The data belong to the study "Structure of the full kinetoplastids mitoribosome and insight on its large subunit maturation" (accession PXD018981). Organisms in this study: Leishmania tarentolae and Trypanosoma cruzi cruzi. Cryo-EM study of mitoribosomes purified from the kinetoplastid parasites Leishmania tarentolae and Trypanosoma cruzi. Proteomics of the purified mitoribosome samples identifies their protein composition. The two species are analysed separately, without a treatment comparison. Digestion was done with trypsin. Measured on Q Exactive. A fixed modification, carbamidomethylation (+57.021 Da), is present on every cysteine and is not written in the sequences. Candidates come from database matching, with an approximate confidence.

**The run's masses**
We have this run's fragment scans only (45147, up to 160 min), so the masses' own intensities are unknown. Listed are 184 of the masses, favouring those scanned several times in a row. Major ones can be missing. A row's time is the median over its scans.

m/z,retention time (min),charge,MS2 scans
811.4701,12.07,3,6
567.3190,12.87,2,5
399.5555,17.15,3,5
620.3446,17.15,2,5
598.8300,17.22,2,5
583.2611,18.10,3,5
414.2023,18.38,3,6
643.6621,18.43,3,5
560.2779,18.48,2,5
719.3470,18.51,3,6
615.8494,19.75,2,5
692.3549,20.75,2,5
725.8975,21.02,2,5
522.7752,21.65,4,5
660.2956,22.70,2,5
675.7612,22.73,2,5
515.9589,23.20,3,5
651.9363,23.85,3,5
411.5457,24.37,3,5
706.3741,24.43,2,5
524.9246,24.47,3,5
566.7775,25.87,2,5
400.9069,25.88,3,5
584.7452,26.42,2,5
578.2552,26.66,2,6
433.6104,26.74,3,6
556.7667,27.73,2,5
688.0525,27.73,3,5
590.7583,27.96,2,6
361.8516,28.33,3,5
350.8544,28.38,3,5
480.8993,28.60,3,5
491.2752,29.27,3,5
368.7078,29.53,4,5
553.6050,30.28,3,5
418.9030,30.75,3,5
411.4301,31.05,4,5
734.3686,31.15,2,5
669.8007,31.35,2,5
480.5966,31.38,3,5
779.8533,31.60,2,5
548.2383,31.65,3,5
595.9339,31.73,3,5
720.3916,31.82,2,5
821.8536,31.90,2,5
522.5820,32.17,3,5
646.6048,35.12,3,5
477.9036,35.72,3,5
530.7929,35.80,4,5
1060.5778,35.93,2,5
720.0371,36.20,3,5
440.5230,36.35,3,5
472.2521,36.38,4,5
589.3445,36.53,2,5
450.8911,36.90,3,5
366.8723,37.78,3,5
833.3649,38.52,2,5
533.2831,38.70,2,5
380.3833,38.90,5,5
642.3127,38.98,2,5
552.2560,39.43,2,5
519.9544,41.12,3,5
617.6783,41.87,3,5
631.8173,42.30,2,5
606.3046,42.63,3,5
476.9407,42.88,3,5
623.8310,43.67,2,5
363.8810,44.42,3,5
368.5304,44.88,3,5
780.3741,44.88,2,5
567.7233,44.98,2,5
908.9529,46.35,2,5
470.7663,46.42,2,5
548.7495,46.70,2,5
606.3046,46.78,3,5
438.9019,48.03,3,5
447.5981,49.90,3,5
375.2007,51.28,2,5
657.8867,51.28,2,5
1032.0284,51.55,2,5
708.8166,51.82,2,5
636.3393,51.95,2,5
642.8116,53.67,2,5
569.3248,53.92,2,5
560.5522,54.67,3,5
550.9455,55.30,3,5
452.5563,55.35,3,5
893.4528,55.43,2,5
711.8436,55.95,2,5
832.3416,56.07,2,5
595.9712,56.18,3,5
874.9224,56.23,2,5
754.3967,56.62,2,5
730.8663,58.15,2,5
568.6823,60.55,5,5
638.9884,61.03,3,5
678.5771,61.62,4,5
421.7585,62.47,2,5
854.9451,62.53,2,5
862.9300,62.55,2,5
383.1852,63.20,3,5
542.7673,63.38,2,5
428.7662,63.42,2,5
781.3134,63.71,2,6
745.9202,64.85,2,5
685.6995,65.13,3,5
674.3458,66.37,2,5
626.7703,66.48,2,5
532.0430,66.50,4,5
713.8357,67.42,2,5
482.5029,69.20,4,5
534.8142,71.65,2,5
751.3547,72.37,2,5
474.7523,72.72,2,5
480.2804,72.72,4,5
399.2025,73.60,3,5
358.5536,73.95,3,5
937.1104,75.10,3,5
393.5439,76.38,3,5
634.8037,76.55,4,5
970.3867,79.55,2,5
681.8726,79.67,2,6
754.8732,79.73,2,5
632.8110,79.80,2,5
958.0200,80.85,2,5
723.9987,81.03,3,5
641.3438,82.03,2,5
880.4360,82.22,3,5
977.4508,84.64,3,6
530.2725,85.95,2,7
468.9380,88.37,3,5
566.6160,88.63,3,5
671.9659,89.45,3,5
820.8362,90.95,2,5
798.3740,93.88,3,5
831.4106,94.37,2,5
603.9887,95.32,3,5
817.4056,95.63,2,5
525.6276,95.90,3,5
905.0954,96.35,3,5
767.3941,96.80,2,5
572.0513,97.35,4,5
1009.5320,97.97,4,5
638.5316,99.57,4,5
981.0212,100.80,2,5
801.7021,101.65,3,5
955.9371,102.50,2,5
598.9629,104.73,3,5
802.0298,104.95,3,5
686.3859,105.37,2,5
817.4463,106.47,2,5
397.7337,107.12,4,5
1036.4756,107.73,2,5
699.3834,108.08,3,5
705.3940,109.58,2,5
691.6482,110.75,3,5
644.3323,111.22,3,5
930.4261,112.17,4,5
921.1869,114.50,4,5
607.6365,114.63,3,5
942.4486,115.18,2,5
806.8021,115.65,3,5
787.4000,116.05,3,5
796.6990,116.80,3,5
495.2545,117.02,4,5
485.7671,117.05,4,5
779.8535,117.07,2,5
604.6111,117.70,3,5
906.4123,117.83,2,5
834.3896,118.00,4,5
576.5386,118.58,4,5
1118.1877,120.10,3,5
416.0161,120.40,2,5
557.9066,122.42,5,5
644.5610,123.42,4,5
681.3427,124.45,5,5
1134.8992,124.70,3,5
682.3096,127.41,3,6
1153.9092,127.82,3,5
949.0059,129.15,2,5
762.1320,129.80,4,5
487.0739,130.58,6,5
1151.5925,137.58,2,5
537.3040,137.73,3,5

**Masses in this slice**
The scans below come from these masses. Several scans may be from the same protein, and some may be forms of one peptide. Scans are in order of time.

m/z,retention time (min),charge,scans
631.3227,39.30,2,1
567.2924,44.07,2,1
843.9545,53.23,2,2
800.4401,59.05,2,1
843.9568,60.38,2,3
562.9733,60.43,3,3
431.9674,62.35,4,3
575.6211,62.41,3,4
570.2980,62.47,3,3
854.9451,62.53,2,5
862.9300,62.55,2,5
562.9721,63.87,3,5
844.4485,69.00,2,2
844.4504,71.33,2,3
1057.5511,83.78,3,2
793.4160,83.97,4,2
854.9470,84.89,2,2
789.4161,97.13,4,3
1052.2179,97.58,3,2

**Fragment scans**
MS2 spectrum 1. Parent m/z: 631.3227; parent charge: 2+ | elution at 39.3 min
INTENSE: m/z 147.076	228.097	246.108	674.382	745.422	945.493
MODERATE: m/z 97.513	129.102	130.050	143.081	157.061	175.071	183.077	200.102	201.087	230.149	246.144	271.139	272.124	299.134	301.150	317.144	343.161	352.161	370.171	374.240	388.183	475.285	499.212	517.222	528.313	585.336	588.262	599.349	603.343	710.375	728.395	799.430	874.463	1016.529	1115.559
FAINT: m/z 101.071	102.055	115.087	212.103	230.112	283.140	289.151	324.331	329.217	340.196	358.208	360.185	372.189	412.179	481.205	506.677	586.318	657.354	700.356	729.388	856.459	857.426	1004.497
Explained peaks: imm. Q 101.071, imm. E 102.055, internal-AA-CO 115.087, y1-NH3 130.050, internal-AA 143.081, y1 147.076, b2-H2O 157.061, b2 175.071, internal-AE-H2O 183.077, internal-AQ 200.102, internal-AE 201.087, internal-QT-H2O 212.103, b3-H2O 228.097, internal-QT 230.112, internal-TK 230.149, b3 246.108, y2 246.144, internal-AAQ 271.139, internal-AAE 272.124, internal-AQT-H2O 283.140, a4 289.151, b4-H2O 299.134, internal-AQT 301.150, b4 317.144, internal-TKV 329.217, internal-QTK-H2O 340.196, internal-AAAE 343.161, internal-QTK 358.208, a5 360.185, b5-H2O 370.171, internal-AAQT 372.189, y3 374.240, b5 388.183, y4 475.285, b6-H2O 499.212, b6 517.222, y5-H2O 585.336, y5-NH3 586.318, b7 588.262, y5 603.343, y6-NH3 657.354, y6 674.382, y7-NH3 728.395, y7 745.422, y8-H2O 856.459, y8-NH3 857.426, y8 874.463, y9 945.493, y10 1016.529, b12 1115.559
Putative peptide: SSAAAEAAQTKVQ
Posterior probability: 99%
Protein: dihydrolipoyllysine-residue acetyltransferase (ECC02_005820, A0A7J6Y4U5, Trypanosoma cruzi)

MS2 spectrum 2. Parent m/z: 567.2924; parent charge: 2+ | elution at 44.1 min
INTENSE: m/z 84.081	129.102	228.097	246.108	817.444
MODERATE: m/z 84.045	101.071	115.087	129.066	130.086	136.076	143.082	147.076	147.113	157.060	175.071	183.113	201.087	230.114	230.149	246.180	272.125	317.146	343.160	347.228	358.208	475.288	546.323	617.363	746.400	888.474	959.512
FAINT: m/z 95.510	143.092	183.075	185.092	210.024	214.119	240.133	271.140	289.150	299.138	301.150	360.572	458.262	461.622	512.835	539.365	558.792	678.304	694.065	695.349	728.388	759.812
Relative to scan 1, this peptide measures about 128.06 Da lighter. The peaks in common include scan 1's b2, b3 and b4. Shifted by that mass: that scan's y3 to 246.180 (y2 here), y4 to 347.228 (y3 here), y5 to 475.288 (y4 here), y6 to 546.323 (y5 here), y7 to 617.363 (y6 here).
Explained peaks: imm. E-H2O 84.045, imm. K-NH3 84.081, imm. Q 101.071, internal-AA-CO 115.087, internal-AA 143.082, a2 147.076, b2-H2O 157.060, b2 175.071, internal-AE-H2O 183.075, internal-AE 201.087, internal-AAA 214.119, b3-H2O 228.097, internal-QT 230.114, internal-TK 230.149, b3 246.108, y2 246.180, internal-AAQ 271.140, internal-AAE 272.125, a4 289.150, b4-H2O 299.138, internal-AQT 301.150, b4 317.146, internal-AAAE 343.160, y3 347.228, internal-QTK 358.208, y4-NH3 458.262, y4 475.288, y5 546.323, y6 617.363, y7-H2O 728.388, y7 746.400, y8 817.444, y9 888.474, y10 959.512
Putative peptide: SSAAAEAAQTKV
Posterior probability: 99%
Protein: dihydrolipoyllysine-residue acetyltransferase (ECC02_005820, A0A7J6Y4U5, Trypanosoma cruzi)

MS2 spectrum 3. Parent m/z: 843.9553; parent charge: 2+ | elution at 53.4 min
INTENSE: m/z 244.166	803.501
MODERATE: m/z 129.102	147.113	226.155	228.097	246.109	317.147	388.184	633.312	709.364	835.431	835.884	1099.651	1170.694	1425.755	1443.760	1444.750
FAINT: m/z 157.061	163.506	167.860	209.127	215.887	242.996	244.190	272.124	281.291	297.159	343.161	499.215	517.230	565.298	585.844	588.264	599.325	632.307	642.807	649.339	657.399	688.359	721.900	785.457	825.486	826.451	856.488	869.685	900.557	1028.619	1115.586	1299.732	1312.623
Compared with scan 1, the neutral mass is about 425.27 Da heavier. Shared peaks include scan 1's b3, b4, b5, b6 and b7. Shifted by that mass: that scan's y4 to 900.557 (y8 here), y5 to 1028.619 (y9 here), y6 to 1099.651 (y10 here), y7 to 1170.694 (y11 here), y8 to 1299.732 (y12 here).
Explained peaks: y1-H2O 129.102, y1 147.113, b2-H2O 157.061, y2-H2O 226.155, b3-H2O 228.097, y2 244.166, b3 246.109, internal-AAE 272.124, b4 317.147, internal-AAAE 343.161, b5 388.184, b6-H2O 499.215, b6 517.230, y11++ 585.844, b7 588.264, y8 900.557, y9 1028.619, y10 1099.651, b12 1115.586, y11 1170.694, y12 1299.732, b15-H2O 1425.755, b15 1443.760
Putative peptide: SSAAAEAAQTKVQSIPK
Posterior probability: 99%
Protein: dihydrolipoyllysine-residue acetyltransferase (ECC02_005820, A0A7J6Y4U5, Trypanosoma cruzi)

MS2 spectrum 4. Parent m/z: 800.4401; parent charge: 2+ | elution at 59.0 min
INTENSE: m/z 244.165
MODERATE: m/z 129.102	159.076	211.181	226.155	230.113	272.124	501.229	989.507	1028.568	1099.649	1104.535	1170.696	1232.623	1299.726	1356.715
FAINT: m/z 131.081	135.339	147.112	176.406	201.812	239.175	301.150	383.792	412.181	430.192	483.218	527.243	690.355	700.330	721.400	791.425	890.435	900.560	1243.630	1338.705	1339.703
Relative to scan 3, the neutral mass is about 87.03 Da lighter. Recurring here: that scan's y1, y2, y8, y10, y11 and y12. Shifted by that mass: scan 3's b3 to 159.076 (b2 here), b4 to 230.113 (b3 here), b5 to 301.150 (b4 here), b6 to 430.192 (b5 here), b7 to 501.229 (b6 here).
Explained peaks: y1-H2O 129.102, a2 131.081, y1 147.112, b2 159.076, y2-H2O 226.155, b3 230.113, y2 244.165, internal-AAE 272.124, b4 301.150, b5-H2O 412.181, b5 430.192, b6-H2O 483.218, b6 501.229, b8 700.330, y14++ 721.400, precursor-H2O++ 791.425, y8 900.560, y10 1099.649, y11 1170.696, b13 1243.630, y12 1299.726, b14-H2O 1338.705, b14-NH3 1339.703, b14 1356.715
Putative peptide: SAAAEAAQTKVQSIPK
Posterior probability: 99%
Protein: dihydrolipoyllysine-residue acetyltransferase (ECC02_005820, A0A7J6Y4U5, Trypanosoma cruzi)

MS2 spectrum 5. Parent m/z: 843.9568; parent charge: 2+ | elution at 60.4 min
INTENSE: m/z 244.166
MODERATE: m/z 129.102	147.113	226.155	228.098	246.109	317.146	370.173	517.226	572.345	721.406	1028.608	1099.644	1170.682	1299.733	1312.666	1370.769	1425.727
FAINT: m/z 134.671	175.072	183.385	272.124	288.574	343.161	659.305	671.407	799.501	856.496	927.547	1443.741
Same precursor as scan 3, but 7 min later. The peaks in common include that scan's b6, b15, y1, y2, y9, y10, y11 and y12.
Explained peaks: y1-H2O 129.102, y1 147.113, b2 175.072, y2-H2O 226.155, b3-H2O 228.098, y2 244.166, b3 246.109, internal-AAE 272.124, b4 317.146, internal-AAAE 343.161, b5-H2O 370.173, b6 517.226, y5 572.345, b8 659.305, y6 671.407, y14++ 721.406, y7 799.501, y9 1028.608, y10 1099.644, y11 1170.682, y12 1299.733, b14-H2O 1312.666, y13 1370.769, b15-H2O 1425.727, b15 1443.741
Putative peptide: SSAAAEAAQTKVQSIPK
Posterior probability: 99%
Protein: dihydrolipoyllysine-residue acetyltransferase (ECC02_005820, A0A7J6Y4U5, Trypanosoma cruzi)

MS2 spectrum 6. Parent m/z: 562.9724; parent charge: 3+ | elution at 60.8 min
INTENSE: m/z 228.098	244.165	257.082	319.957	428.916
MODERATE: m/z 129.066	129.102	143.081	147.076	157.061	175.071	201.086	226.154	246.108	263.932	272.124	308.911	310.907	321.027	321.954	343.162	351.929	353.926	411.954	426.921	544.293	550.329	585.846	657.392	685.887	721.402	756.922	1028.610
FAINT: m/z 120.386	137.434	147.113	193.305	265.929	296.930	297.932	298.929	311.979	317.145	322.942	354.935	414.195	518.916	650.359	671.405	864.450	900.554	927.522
The same neutral mass as scan 3, at another charge, but 7 min later. Shared peaks include that scan's b3, b4, y1, y2, y8, y9 and y11++.
Explained peaks: y1-H2O 129.102, a2 147.076, y1 147.113, b2-H2O 157.061, b2 175.071, y2-H2O 226.154, b3-H2O 228.098, y2 244.165, b3 246.108, internal-AAE 272.124, b4 317.145, internal-AAAE 343.162, y10++ 550.329, y11++ 585.846, y12++ 650.359, y6 671.405, y13++ 685.887, y14++ 721.402, y15++ 756.922, y8 900.554, y9 1028.610
Putative peptide: SSAAAEAAQTKVQSIPK
Posterior probability: 99%
Protein: dihydrolipoyllysine-residue acetyltransferase (ECC02_005820, A0A7J6Y4U5, Trypanosoma cruzi)

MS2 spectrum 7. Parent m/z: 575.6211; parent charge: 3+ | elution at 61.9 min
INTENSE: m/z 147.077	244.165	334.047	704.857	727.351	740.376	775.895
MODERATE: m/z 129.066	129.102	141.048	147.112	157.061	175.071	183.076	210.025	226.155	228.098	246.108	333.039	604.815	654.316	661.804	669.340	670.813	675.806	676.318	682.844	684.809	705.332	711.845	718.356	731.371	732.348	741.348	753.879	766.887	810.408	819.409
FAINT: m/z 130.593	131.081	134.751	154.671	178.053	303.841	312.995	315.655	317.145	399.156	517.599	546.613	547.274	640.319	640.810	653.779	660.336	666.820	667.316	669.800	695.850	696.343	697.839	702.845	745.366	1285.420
Against scan 5, this peptide measures about 37.94 Da heavier. The peaks in common include that scan's b2, b3, b4, y1 and y2. Moved by the same mass, divided by the ion's charge: that scan's y14++ to 740.376.
Explained peaks: y1-H2O 129.102, a2 147.077, y1 147.112, b2-H2O 157.061, b2 175.071, y2-H2O 226.155, b3-H2O 228.098, y2 244.165, b3 246.108, b4 317.145, y15+++ 517.599, y16+++ 546.613, y12-H2O++ 660.336, y12++ 669.340, b14-H2O++ 675.806, b14++ 684.809, y13-H2O++ 695.850, y13-NH3++ 696.343, y13++ 704.857, y14-H2O++ 731.371, b15-H2O++ 732.348, y14++ 740.376, b15++ 741.348, y15-H2O++ 766.887, y15++ 775.895, y16-H2O++ 810.408, y16++ 819.409
Putative peptide: SSAAAEAAQTKVQSIPK, carrying a calcium ion in place of two protons (+37.947 Da) at an undetermined site
Posterior probability: 90%
Protein: dihydrolipoyllysine-residue acetyltransferase (ECC02_005820, A0A7J6Y4U5, Trypanosoma cruzi)

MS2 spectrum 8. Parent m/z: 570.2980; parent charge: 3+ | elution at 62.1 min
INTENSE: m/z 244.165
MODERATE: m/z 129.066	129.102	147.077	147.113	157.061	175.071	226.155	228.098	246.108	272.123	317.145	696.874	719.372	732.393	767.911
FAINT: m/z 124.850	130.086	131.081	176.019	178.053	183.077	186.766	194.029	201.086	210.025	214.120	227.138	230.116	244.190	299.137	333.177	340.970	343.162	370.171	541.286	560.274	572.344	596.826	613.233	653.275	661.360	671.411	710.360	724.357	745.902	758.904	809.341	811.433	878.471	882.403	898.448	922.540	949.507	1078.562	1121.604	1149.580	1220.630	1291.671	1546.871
Compared with scan 5, this peptide measures about 21.97 Da heavier. Shared peaks include that scan's b2, b3, b4, y1, y2, y5 and y6. Moved by the same mass, divided by the ion's charge: that scan's y14++ to 732.393.
Explained peaks: y1-H2O 129.102, y1-NH3 130.086, a2 147.077, y1 147.113, b2-H2O 157.061, b2 175.071, internal-AAA 214.120, y2-H2O 226.155, y2-NH3 227.138, b3-H2O 228.098, internal-QT 230.116, y2 244.165, b3 246.108, b4-H2O 299.137, b4 317.145, b5-H2O 370.171, y16+++ 541.286, b12-H2O++ 560.274, y5 572.344, y12++ 661.360, y6 671.411, y13++ 696.874, b15-H2O++ 724.357, y14++ 732.393, y15-H2O++ 758.904, y15++ 767.911, b9 809.341, y16++ 811.433
Putative peptide: SSAAAEAAQTKVQSIPK plus a sodium ion in place of a proton (+21.982 Da), site not determined
Posterior probability: 90%
Protein: dihydrolipoyllysine-residue acetyltransferase (ECC02_005820, A0A7J6Y4U5, Trypanosoma cruzi)

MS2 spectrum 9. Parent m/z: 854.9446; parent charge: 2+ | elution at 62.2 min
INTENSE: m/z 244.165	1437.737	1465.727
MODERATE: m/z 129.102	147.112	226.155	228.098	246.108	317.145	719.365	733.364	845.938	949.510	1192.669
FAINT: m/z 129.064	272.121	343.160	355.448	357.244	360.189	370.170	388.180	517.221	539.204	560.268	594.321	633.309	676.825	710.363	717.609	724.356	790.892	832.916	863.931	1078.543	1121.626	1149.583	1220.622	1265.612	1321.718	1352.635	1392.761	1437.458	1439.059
Explained peaks: no assignments
Putative peptide: not identified

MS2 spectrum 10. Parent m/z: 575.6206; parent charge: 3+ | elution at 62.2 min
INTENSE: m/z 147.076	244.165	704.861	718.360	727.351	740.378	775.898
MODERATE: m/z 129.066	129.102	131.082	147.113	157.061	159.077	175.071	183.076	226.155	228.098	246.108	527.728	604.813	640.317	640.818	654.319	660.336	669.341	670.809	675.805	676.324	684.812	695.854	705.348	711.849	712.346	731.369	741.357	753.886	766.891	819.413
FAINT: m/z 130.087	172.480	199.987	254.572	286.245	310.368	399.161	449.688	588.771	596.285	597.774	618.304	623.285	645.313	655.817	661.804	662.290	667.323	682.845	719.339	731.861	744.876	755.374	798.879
Same precursor as scan 7 and at about the same time. The peaks in common include scan 7's b15++, y1, y2, y12++, y13++, y14++, y15++ and y16++.
Explained peaks: y1-H2O 129.102, y1-NH3 130.087, internal-SA-CO 131.082, a2 147.076, y1 147.113, b2-H2O 157.061, internal-SA 159.077, b2 175.071, y2-H2O 226.155, b3-H2O 228.098, y2 244.165, b3 246.108, b11++ 527.728, y12-H2O++ 660.336, y12++ 669.341, b14-H2O++ 675.805, b14++ 684.812, y13-H2O++ 695.854, y13++ 704.861, y14-H2O++ 731.369, y14-NH3++ 731.861, y14++ 740.378, b15++ 741.357, y15-H2O++ 766.891, y15++ 775.898, y16++ 819.413
Putative peptide: SSAAAEAAQTKVQSIPK with a calcium ion in place of two protons (+37.947 Da); the site is not settled
Posterior probability: 90%
Protein: dihydrolipoyllysine-residue acetyltransferase (ECC02_005820, A0A7J6Y4U5, Trypanosoma cruzi)

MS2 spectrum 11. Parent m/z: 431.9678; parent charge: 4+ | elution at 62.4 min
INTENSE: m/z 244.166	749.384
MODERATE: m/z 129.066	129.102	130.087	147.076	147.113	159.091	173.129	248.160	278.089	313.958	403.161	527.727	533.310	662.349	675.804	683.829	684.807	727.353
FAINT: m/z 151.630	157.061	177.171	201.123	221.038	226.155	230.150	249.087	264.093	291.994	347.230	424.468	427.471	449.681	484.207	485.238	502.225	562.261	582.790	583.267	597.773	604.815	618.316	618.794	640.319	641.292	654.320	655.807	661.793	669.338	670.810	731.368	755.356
Explained peaks: y1-H2O 129.102, y1-NH3 130.087, a2 147.076, y1 147.113, b2-H2O 157.061, y2-H2O 226.155, y2 244.166, b11++ 527.727, b13++ 641.292, y12++ 669.338, b14-H2O++ 675.804, b14++ 684.807, y14-H2O++ 731.368
Putative peptide: SSAAAEAAQTKVQSIPK and a calcium ion in place of two protons (+37.947 Da), position not fixed by the fragments
Posterior probability: 40%
Protein: dihydrolipoyllysine-residue acetyltransferase (ECC02_005820, A0A7J6Y4U5, Trypanosoma cruzi), if the peptide is right

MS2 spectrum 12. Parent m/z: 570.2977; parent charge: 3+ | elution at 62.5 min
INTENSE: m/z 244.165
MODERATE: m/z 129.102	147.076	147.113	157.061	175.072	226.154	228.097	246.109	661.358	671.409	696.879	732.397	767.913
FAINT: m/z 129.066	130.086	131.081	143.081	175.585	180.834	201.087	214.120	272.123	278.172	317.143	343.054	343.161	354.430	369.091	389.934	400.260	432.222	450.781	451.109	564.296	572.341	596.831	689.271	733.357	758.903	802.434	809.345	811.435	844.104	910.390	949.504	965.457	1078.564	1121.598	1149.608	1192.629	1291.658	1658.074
Same precursor as scan 8 and at about the same time. Recurring here: scan 8's y2, y5, y6, y12++, y13++, y14++, y15++ and y16++.
Explained peaks: y1-H2O 129.102, y1-NH3 130.086, internal-AA 143.081, a2 147.076, y1 147.113, b2-H2O 157.061, b2 175.072, internal-AAA 214.120, y2-H2O 226.154, b3-H2O 228.097, y2 244.165, b3 246.109, b4 317.143, y7++ 400.260, y8++ 450.781, precursor-H2O+++ 564.296, y5 572.341, y12++ 661.358, y6 671.409, y13++ 696.879, y14++ 732.397, b15++ 733.357, y15-H2O++ 758.903, y15++ 767.913, y16-H2O++ 802.434, b9 809.345, y16++ 811.435, b10 910.390
Putative peptide: SSAAAEAAQTKVQSIPK + a sodium ion in place of a proton (+21.982 Da) (site open)
Posterior probability: 90%
Protein: dihydrolipoyllysine-residue acetyltransferase (ECC02_005820, A0A7J6Y4U5, Trypanosoma cruzi)

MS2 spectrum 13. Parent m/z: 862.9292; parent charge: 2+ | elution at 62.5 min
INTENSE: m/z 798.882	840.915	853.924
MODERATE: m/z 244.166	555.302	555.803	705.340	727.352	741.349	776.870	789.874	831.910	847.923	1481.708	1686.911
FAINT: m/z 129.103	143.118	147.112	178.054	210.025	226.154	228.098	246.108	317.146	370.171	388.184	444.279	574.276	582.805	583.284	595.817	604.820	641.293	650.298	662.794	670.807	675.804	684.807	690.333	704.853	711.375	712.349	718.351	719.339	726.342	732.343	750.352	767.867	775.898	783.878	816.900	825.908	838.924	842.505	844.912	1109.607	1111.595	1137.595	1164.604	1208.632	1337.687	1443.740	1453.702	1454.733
The same neutral mass and time as scan 7, whose b3, b4, b14++, b15++, y2, y13++ and y15++ recur. So this is probably the same peptide, although on its own this scan gives no match.
Explained peaks: no assignments
Putative peptide: unidentified

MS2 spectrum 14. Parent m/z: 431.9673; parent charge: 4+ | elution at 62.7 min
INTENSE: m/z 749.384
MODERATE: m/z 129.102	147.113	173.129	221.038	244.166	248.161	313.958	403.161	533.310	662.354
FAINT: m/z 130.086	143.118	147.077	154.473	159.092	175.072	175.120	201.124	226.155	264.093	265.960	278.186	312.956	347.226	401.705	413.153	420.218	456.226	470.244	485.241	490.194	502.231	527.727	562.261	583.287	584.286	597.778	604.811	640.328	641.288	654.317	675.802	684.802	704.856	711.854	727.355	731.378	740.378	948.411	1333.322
The same neutral mass as scan 10, at another charge and at about the same time. Recurring here: scan 10's b2, b11++, b14++, y1, y2, y13++ and y14++.
Explained peaks: y1-H2O 129.102, y1-NH3 130.086, a2 147.077, y1 147.113, b2 175.072, y2-H2O 226.155, y2 244.166, y13+++ 470.244, b11++ 527.727, b13++ 641.288, b14-H2O++ 675.802, b14++ 684.802, y13++ 704.856, y14-H2O++ 731.378, y14++ 740.378
Putative peptide: SSAAAEAAQTKVQSIPK with a calcium ion in place of two protons (+37.947 Da) (unlocalised)
Posterior probability: 90%
Protein: dihydrolipoyllysine-residue acetyltransferase (ECC02_005820, A0A7J6Y4U5, Trypanosoma cruzi)

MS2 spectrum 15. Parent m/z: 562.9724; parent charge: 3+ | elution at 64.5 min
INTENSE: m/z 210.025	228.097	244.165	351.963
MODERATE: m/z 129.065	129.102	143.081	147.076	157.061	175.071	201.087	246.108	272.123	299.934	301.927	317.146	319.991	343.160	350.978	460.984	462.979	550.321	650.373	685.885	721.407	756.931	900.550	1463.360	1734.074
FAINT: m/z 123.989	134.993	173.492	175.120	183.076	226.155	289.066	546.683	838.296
The same precursor as scan 6, but 4 min later. Recurring here: that scan's b4, y2, y8, y10++, y12++, y13++, y14++ and y15++.
Explained peaks: y1-H2O 129.102, internal-AA 143.081, a2 147.076, b2-H2O 157.061, b2 175.071, internal-AE-H2O 183.076, internal-AE 201.087, y2-H2O 226.155, b3-H2O 228.097, y2 244.165, b3 246.108, internal-AAE 272.123, b4 317.146, internal-AAAE 343.160, y10++ 550.321, y12++ 650.373, y13++ 685.885, y14++ 721.407, y15++ 756.931, y8 900.550
Putative peptide: SSAAAEAAQTKVQSIPK
Posterior probability: 90%
Protein: dihydrolipoyllysine-residue acetyltransferase (ECC02_005820, A0A7J6Y4U5, Trypanosoma cruzi)

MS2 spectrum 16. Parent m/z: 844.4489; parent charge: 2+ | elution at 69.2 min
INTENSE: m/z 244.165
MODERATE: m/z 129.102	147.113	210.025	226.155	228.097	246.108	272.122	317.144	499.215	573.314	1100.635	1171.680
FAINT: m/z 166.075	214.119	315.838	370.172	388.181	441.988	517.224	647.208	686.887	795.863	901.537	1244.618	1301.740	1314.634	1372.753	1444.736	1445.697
Compared with scan 5, this peptide measures about 0.98 Da heavier. The peaks in common include that scan's b3, b4, b6, y1 and y2. Shifted by that mass: scan 5's b15 to 1444.736, y5 to 573.314, y10 to 1100.635, y11 to 1171.680.
Explained peaks: y1-H2O 129.102, y1 147.113, internal-AAA 214.119, y2-H2O 226.155, b3-H2O 228.097, y2 244.165, b3 246.108, internal-AAE 272.122, b4 317.144, b5-H2O 370.172, b5 388.181, b6-H2O 499.215, b6 517.224, y5 573.314, y8 901.537, y10 1100.635, y11 1171.680, b13 1244.618, b14-NH3 1314.634, b15 1444.736
Putative peptide: SSAAAEAAQTKVQ(+0.98)SIPK
Posterior probability: 95%
Protein: dihydrolipoyllysine-residue acetyltransferase (ECC02_005820, A0A7J6Y4U5, Trypanosoma cruzi)

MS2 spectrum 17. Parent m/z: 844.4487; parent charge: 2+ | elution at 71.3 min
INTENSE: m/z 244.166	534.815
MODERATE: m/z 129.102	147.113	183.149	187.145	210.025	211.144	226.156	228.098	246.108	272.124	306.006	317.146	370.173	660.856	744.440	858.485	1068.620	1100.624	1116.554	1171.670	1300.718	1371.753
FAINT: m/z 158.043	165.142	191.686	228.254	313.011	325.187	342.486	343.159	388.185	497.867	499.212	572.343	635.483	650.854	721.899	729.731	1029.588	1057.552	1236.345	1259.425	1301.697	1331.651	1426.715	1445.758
Same precursor as scan 16, but 2 min later. A modification may sit on another residue here, which would move the fragments between the two sites. Recurring here: that scan's b3, b4, b5, y1, y2, y10 and y11.
Explained peaks: y1-H2O 129.102, y1 147.113, internal-IP-CO 183.149, internal-IP 211.144, y2-H2O 226.156, b3-H2O 228.098, y2 244.166, b3 246.108, internal-AAE 272.124, b4 317.146, internal-AAAE 343.159, b5-H2O 370.173, b5 388.185, b6-H2O 499.212, y5 572.343, y12++ 650.854, y14++ 721.899, y9 1029.588, y10 1100.624, b12 1116.554, y11 1171.670, y12 1300.718, b14 1331.651, y13 1371.753, b15-H2O 1426.715
Putative peptide: SSAAAEAAQ(+0.98)TKVQSIPK
Posterior probability: 95%
Protein: dihydrolipoyllysine-residue acetyltransferase (ECC02_005820, A0A7J6Y4U5, Trypanosoma cruzi)

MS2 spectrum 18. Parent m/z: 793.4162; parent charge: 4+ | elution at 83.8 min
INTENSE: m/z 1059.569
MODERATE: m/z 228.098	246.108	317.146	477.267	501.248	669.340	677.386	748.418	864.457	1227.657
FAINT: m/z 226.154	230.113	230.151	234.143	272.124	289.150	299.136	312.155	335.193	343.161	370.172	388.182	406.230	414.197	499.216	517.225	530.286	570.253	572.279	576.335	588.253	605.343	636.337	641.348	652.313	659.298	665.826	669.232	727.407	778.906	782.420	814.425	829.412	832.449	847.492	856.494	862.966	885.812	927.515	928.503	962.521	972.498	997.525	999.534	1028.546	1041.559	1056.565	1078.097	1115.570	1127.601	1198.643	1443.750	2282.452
Compared with scan 5, this peptide measures about 1483.74 Da heavier. The peaks in common include that scan's b3, b4, b6, b8 and b15.
Explained peaks: internal-PK 226.154, b3-H2O 228.098, internal-QT 230.113, internal-TK 230.151, y2 234.143, b3 246.108, internal-AAE 272.124, a4 289.150, b4-H2O 299.136, internal-PDV 312.155, b4 317.146, y3 335.193, internal-AAAE 343.161, b5-H2O 370.172, b5 388.182, y4 406.230, y5 477.267, b6-H2O 499.216, internal-PKQM(+15.99) 501.248, b6 517.225, y11++ 530.286, b7-H2O 570.253, y6 576.335, b7 588.253, b8 659.298, b14++ 665.826, internal-PKQM(+15.99)PA 669.340, y7 677.386, y8 748.418, y17-CH4SO++ 832.449, y9 847.492, y17++ 864.457, y27+++ 928.503, y10 962.521, b19++ 972.498, y30+++ 999.534, y20++ 1028.546, y11-H2O 1041.559, y11 1059.569, b12 1115.570, y13 1227.657, b15 1443.750
Putative peptide: SSAAAEAAQTKVQSIPKQM(+15.99)PAPDVATVAATSK
Posterior probability: 99%
Protein: dihydrolipoyllysine-residue acetyltransferase (ECC02_005820, A0A7J6Y4U5, Trypanosoma cruzi)

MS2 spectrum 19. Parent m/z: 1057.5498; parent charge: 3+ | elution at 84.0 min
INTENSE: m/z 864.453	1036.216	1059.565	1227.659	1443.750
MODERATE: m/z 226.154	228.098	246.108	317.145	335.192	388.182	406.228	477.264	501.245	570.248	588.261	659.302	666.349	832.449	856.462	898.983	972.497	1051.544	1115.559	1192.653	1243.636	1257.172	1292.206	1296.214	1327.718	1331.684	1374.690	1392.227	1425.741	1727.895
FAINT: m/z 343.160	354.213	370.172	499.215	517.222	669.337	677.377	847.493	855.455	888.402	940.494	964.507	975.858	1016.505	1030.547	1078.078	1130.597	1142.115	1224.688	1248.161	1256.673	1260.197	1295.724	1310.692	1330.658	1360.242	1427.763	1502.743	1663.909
The same neutral mass as scan 18, at another charge and at about the same time. Recurring here: that scan's y3, y4, y5, y7, y9, y11, y13 and y17++.
Explained peaks: internal-PK 226.154, b3-H2O 228.098, b3 246.108, b4 317.145, y3 335.192, internal-AAAE 343.160, internal-PKQ 354.213, b5-H2O 370.172, b5 388.182, y4 406.228, y5 477.264, b6-H2O 499.215, internal-PKQM(+15.99) 501.245, b6 517.222, b7-H2O 570.248, b7 588.261, b8 659.302, internal-PKQM(+15.99)PA 669.337, y7 677.377, y17-CH4SO++ 832.449, y9 847.493, y17-H2O++ 855.455, y17++ 864.453, b10 888.402, b18++ 898.983, y19++ 964.507, b19++ 972.497, b11 1016.505, precursor-CH4SO+++ 1036.216, precursor-H2O+++ 1051.544, y11 1059.565, y21++ 1078.078, b12 1115.559, y12 1130.597, y22++ 1142.115, y23++ 1192.653, y13 1227.659, b13 1243.636, y24-NH3++ 1248.161, y24++ 1256.673, y24++ iso1 1257.172, y25-CH4SO++ 1260.197, y25++ 1292.206, y14-CH4SO 1310.692, y26++ 1327.718, b14 1330.658, y27-CH4SO++ 1360.242, y14 1374.690, y27++ 1392.227, b15-H2O 1425.741, y28++ 1427.763, b15 1443.750, y15 1502.743, y17-CH4SO 1663.909, y17 1727.895
Putative peptide: SSAAAEAAQTKVQSIPKQM(+15.99)PAPDVATVAATSK
Posterior probability: 99%
Protein: dihydrolipoyllysine-residue acetyltransferase (ECC02_005820, A0A7J6Y4U5, Trypanosoma cruzi)

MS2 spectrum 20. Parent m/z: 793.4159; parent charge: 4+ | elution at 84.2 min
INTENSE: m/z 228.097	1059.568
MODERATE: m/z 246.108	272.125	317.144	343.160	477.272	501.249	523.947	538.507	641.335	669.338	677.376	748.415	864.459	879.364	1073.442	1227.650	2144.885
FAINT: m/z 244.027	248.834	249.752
The same precursor as scan 18 and at about the same time. The peaks in common include scan 18's b3, b4, y5, y7, y8, y11, y13 and y17++.
Explained peaks: b3-H2O 228.097, b3 246.108, internal-AAE 272.125, b4 317.144, internal-AAAE 343.160, y5 477.272, internal-PKQM(+15.99) 501.249, internal-PKQM(+15.99)PA 669.338, y7 677.376, y8 748.415, y17++ 864.459, y11 1059.568, y13 1227.650
Putative peptide: SSAAAEAAQTKVQSIPKQM(+15.99)PAPDVATVAATSK
Posterior probability: 90%
Protein: dihydrolipoyllysine-residue acetyltransferase (ECC02_005820, A0A7J6Y4U5, Trypanosoma cruzi)

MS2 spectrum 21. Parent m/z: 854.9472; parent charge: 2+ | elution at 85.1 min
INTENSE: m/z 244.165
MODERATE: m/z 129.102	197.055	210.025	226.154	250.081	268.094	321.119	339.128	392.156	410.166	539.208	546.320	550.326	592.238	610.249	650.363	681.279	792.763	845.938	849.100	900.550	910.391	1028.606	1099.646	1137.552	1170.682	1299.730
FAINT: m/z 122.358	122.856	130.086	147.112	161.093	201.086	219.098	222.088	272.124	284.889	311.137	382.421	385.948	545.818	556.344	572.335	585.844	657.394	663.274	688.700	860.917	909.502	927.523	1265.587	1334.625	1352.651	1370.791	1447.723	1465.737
Explained peaks: no assignments
Putative peptide: unknown

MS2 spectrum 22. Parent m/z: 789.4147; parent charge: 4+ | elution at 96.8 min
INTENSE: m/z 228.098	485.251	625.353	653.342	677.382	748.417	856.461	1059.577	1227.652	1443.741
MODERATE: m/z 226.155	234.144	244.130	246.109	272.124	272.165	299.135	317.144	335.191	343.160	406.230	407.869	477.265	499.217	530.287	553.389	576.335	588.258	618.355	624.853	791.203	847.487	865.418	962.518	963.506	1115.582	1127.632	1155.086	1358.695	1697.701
Against scan 19, this peptide measures about 16.00 Da lighter. Recurring here: scan 19's b15, y3, y4, y5, y7, y9, y11 and y13. Moved by the same mass, divided by the ion's charge: scan 19's y14 to 1358.695, y17++ to 856.461.
Explained peaks: internal-PK 226.155, b3-H2O 228.098, y2 234.144, internal-AAT 244.130, b3 246.109, internal-AAE 272.124, b4-H2O 299.135, b4 317.144, y3 335.191, internal-AAAE 343.160, y4 406.230, y5 477.265, internal-PKQM 485.251, b6-H2O 499.217, y11++ 530.287, y6 576.335, b7 588.258, internal-PKQMPA 653.342, y7 677.382, y8 748.417, y9 847.487, y17++ 856.461, y10 962.518, y11 1059.577, b12 1115.582, y13 1227.652, y14 1358.695, b15 1443.741
Putative peptide: SSAAAEAAQTKVQSIPKQMPAPDVATVAATSK
Posterior probability: 99%
Protein: dihydrolipoyllysine-residue acetyltransferase (ECC02_005820, A0A7J6Y4U5, Trypanosoma cruzi)

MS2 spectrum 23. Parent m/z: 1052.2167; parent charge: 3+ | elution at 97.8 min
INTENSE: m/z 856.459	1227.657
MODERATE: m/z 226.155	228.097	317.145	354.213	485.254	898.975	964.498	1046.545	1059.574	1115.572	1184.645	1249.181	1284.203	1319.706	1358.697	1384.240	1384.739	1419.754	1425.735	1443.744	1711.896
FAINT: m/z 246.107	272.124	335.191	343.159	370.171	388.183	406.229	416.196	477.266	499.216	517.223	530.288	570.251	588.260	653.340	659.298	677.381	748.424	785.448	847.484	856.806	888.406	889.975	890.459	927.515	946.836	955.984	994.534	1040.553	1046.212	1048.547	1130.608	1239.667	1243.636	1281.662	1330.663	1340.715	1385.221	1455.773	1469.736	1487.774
The same neutral mass as scan 22, at another charge. Shared peaks include that scan's y7, y8, y9, y11, y11++, y13, y14 and y17++.
Explained peaks: internal-PK 226.155, b3-H2O 228.097, b3 246.107, internal-AAE 272.124, b4 317.145, y3 335.191, internal-AAAE 343.159, internal-PKQ 354.213, b5-H2O 370.171, b5 388.183, y4 406.229, y5 477.266, internal-PKQM 485.254, b6-H2O 499.216, b6 517.223, y11++ 530.288, b7-H2O 570.251, b7 588.260, internal-PKQMPA 653.340, b8 659.298, y7 677.381, y8 748.424, y9 847.484, y17++ 856.459, b10 888.406, b18-H2O++ 889.975, b18-NH3++ 890.459, b18++ 898.975, b19-NH3++ 955.984, b19++ 964.498, precursor-H2O+++ 1046.212, precursor-NH3+++ 1046.545, b21++ 1048.547, y11 1059.574, b12 1115.572, y12 1130.608, y23++ 1184.645, y13 1227.657, y24-H2O++ 1239.667, b13 1243.636, b26-NH3++ 1281.662, y25++ 1284.203, y26++ 1319.706, b14 1330.663, y14 1358.697, y27++ 1384.240, y27++ iso1 1384.739, y28++ 1419.754, b15-H2O 1425.735, b15 1443.744, y15-NH3 1469.736, y17 1711.896
Putative peptide: SSAAAEAAQTKVQSIPKQMPAPDVATVAATSK
Posterior probability: 99%
Protein: dihydrolipoyllysine-residue acetyltransferase (ECC02_005820, A0A7J6Y4U5, Trypanosoma cruzi)

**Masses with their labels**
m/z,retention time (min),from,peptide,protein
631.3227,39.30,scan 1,SSAAAEAAQTKVQ,dihydrolipoyllysine-residue acetyltransferase (A0A7J6Y4U5)
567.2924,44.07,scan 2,SSAAAEAAQTKV,dihydrolipoyllysine-residue acetyltransferase (A0A7J6Y4U5)
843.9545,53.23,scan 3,SSAAAEAAQTKVQSIPK,dihydrolipoyllysine-residue acetyltransferase (A0A7J6Y4U5)
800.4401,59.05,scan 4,SAAAEAAQTKVQSIPK,dihydrolipoyllysine-residue acetyltransferase (A0A7J6Y4U5)
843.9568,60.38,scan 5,SSAAAEAAQTKVQSIPK,dihydrolipoyllysine-residue acetyltransferase (A0A7J6Y4U5)
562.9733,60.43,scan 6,SSAAAEAAQTKVQSIPK,dihydrolipoyllysine-residue acetyltransferase (A0A7J6Y4U5)
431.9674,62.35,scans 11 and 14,SSAAAEAAQTKVQSIPK with a calcium ion in place of two protons (+37.947 Da) (unlocalised),dihydrolipoyllysine-residue acetyltransferase (A0A7J6Y4U5)
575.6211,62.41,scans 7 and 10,"SSAAAEAAQTKVQSIPK plus a calcium ion in place of two protons (+37.947 Da), site not determined",dihydrolipoyllysine-residue acetyltransferase (A0A7J6Y4U5)
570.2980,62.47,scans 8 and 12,"SSAAAEAAQTKVQSIPK, carrying a sodium ion in place of a proton (+21.982 Da) at an undetermined site",dihydrolipoyllysine-residue acetyltransferase (A0A7J6Y4U5)
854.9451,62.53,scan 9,no label,-
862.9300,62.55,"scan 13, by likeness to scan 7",SSAAAEAAQTKVQSIPK with a calcium ion in place of two protons (+37.947 Da) (unlocalised),dihydrolipoyllysine-residue acetyltransferase (A0A7J6Y4U5)
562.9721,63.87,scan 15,SSAAAEAAQTKVQSIPK,dihydrolipoyllysine-residue acetyltransferase (A0A7J6Y4U5)
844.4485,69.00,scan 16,SSAAAEAAQTKVQ(+0.98)SIPK,dihydrolipoyllysine-residue acetyltransferase (A0A7J6Y4U5)
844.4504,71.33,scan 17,SSAAAEAAQ(+0.98)TKVQSIPK,dihydrolipoyllysine-residue acetyltransferase (A0A7J6Y4U5)
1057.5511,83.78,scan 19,SSAAAEAAQTKVQSIPKQM(+15.99)PAPDVATVAATSK,dihydrolipoyllysine-residue acetyltransferase (A0A7J6Y4U5)
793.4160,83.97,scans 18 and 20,SSAAAEAAQTKVQSIPKQM(+15.99)PAPDVATVAATSK,dihydrolipoyllysine-residue acetyltransferase (A0A7J6Y4U5)
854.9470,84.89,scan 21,no label,-
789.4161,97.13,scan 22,SSAAAEAAQTKVQSIPKQMPAPDVATVAATSK,dihydrolipoyllysine-residue acetyltransferase (A0A7J6Y4U5)
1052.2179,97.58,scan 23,SSAAAEAAQTKVQSIPKQMPAPDVATVAATSK,dihydrolipoyllysine-residue acetyltransferase (A0A7J6Y4U5)

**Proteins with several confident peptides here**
- Scans 1, 2, 3, 4, 5, 6, 7, 8, 10, 12, 14, 15, 16, 17, 18, 19, 20, 22 and 23: 5 peptides of dihydrolipoyllysine-residue acetyltransferase (ECC02_005820, A0A7J6Y4U5, Trypanosoma cruzi). These scans cover residues 197-228 of its 471 residues. Scan 11 may belong here too.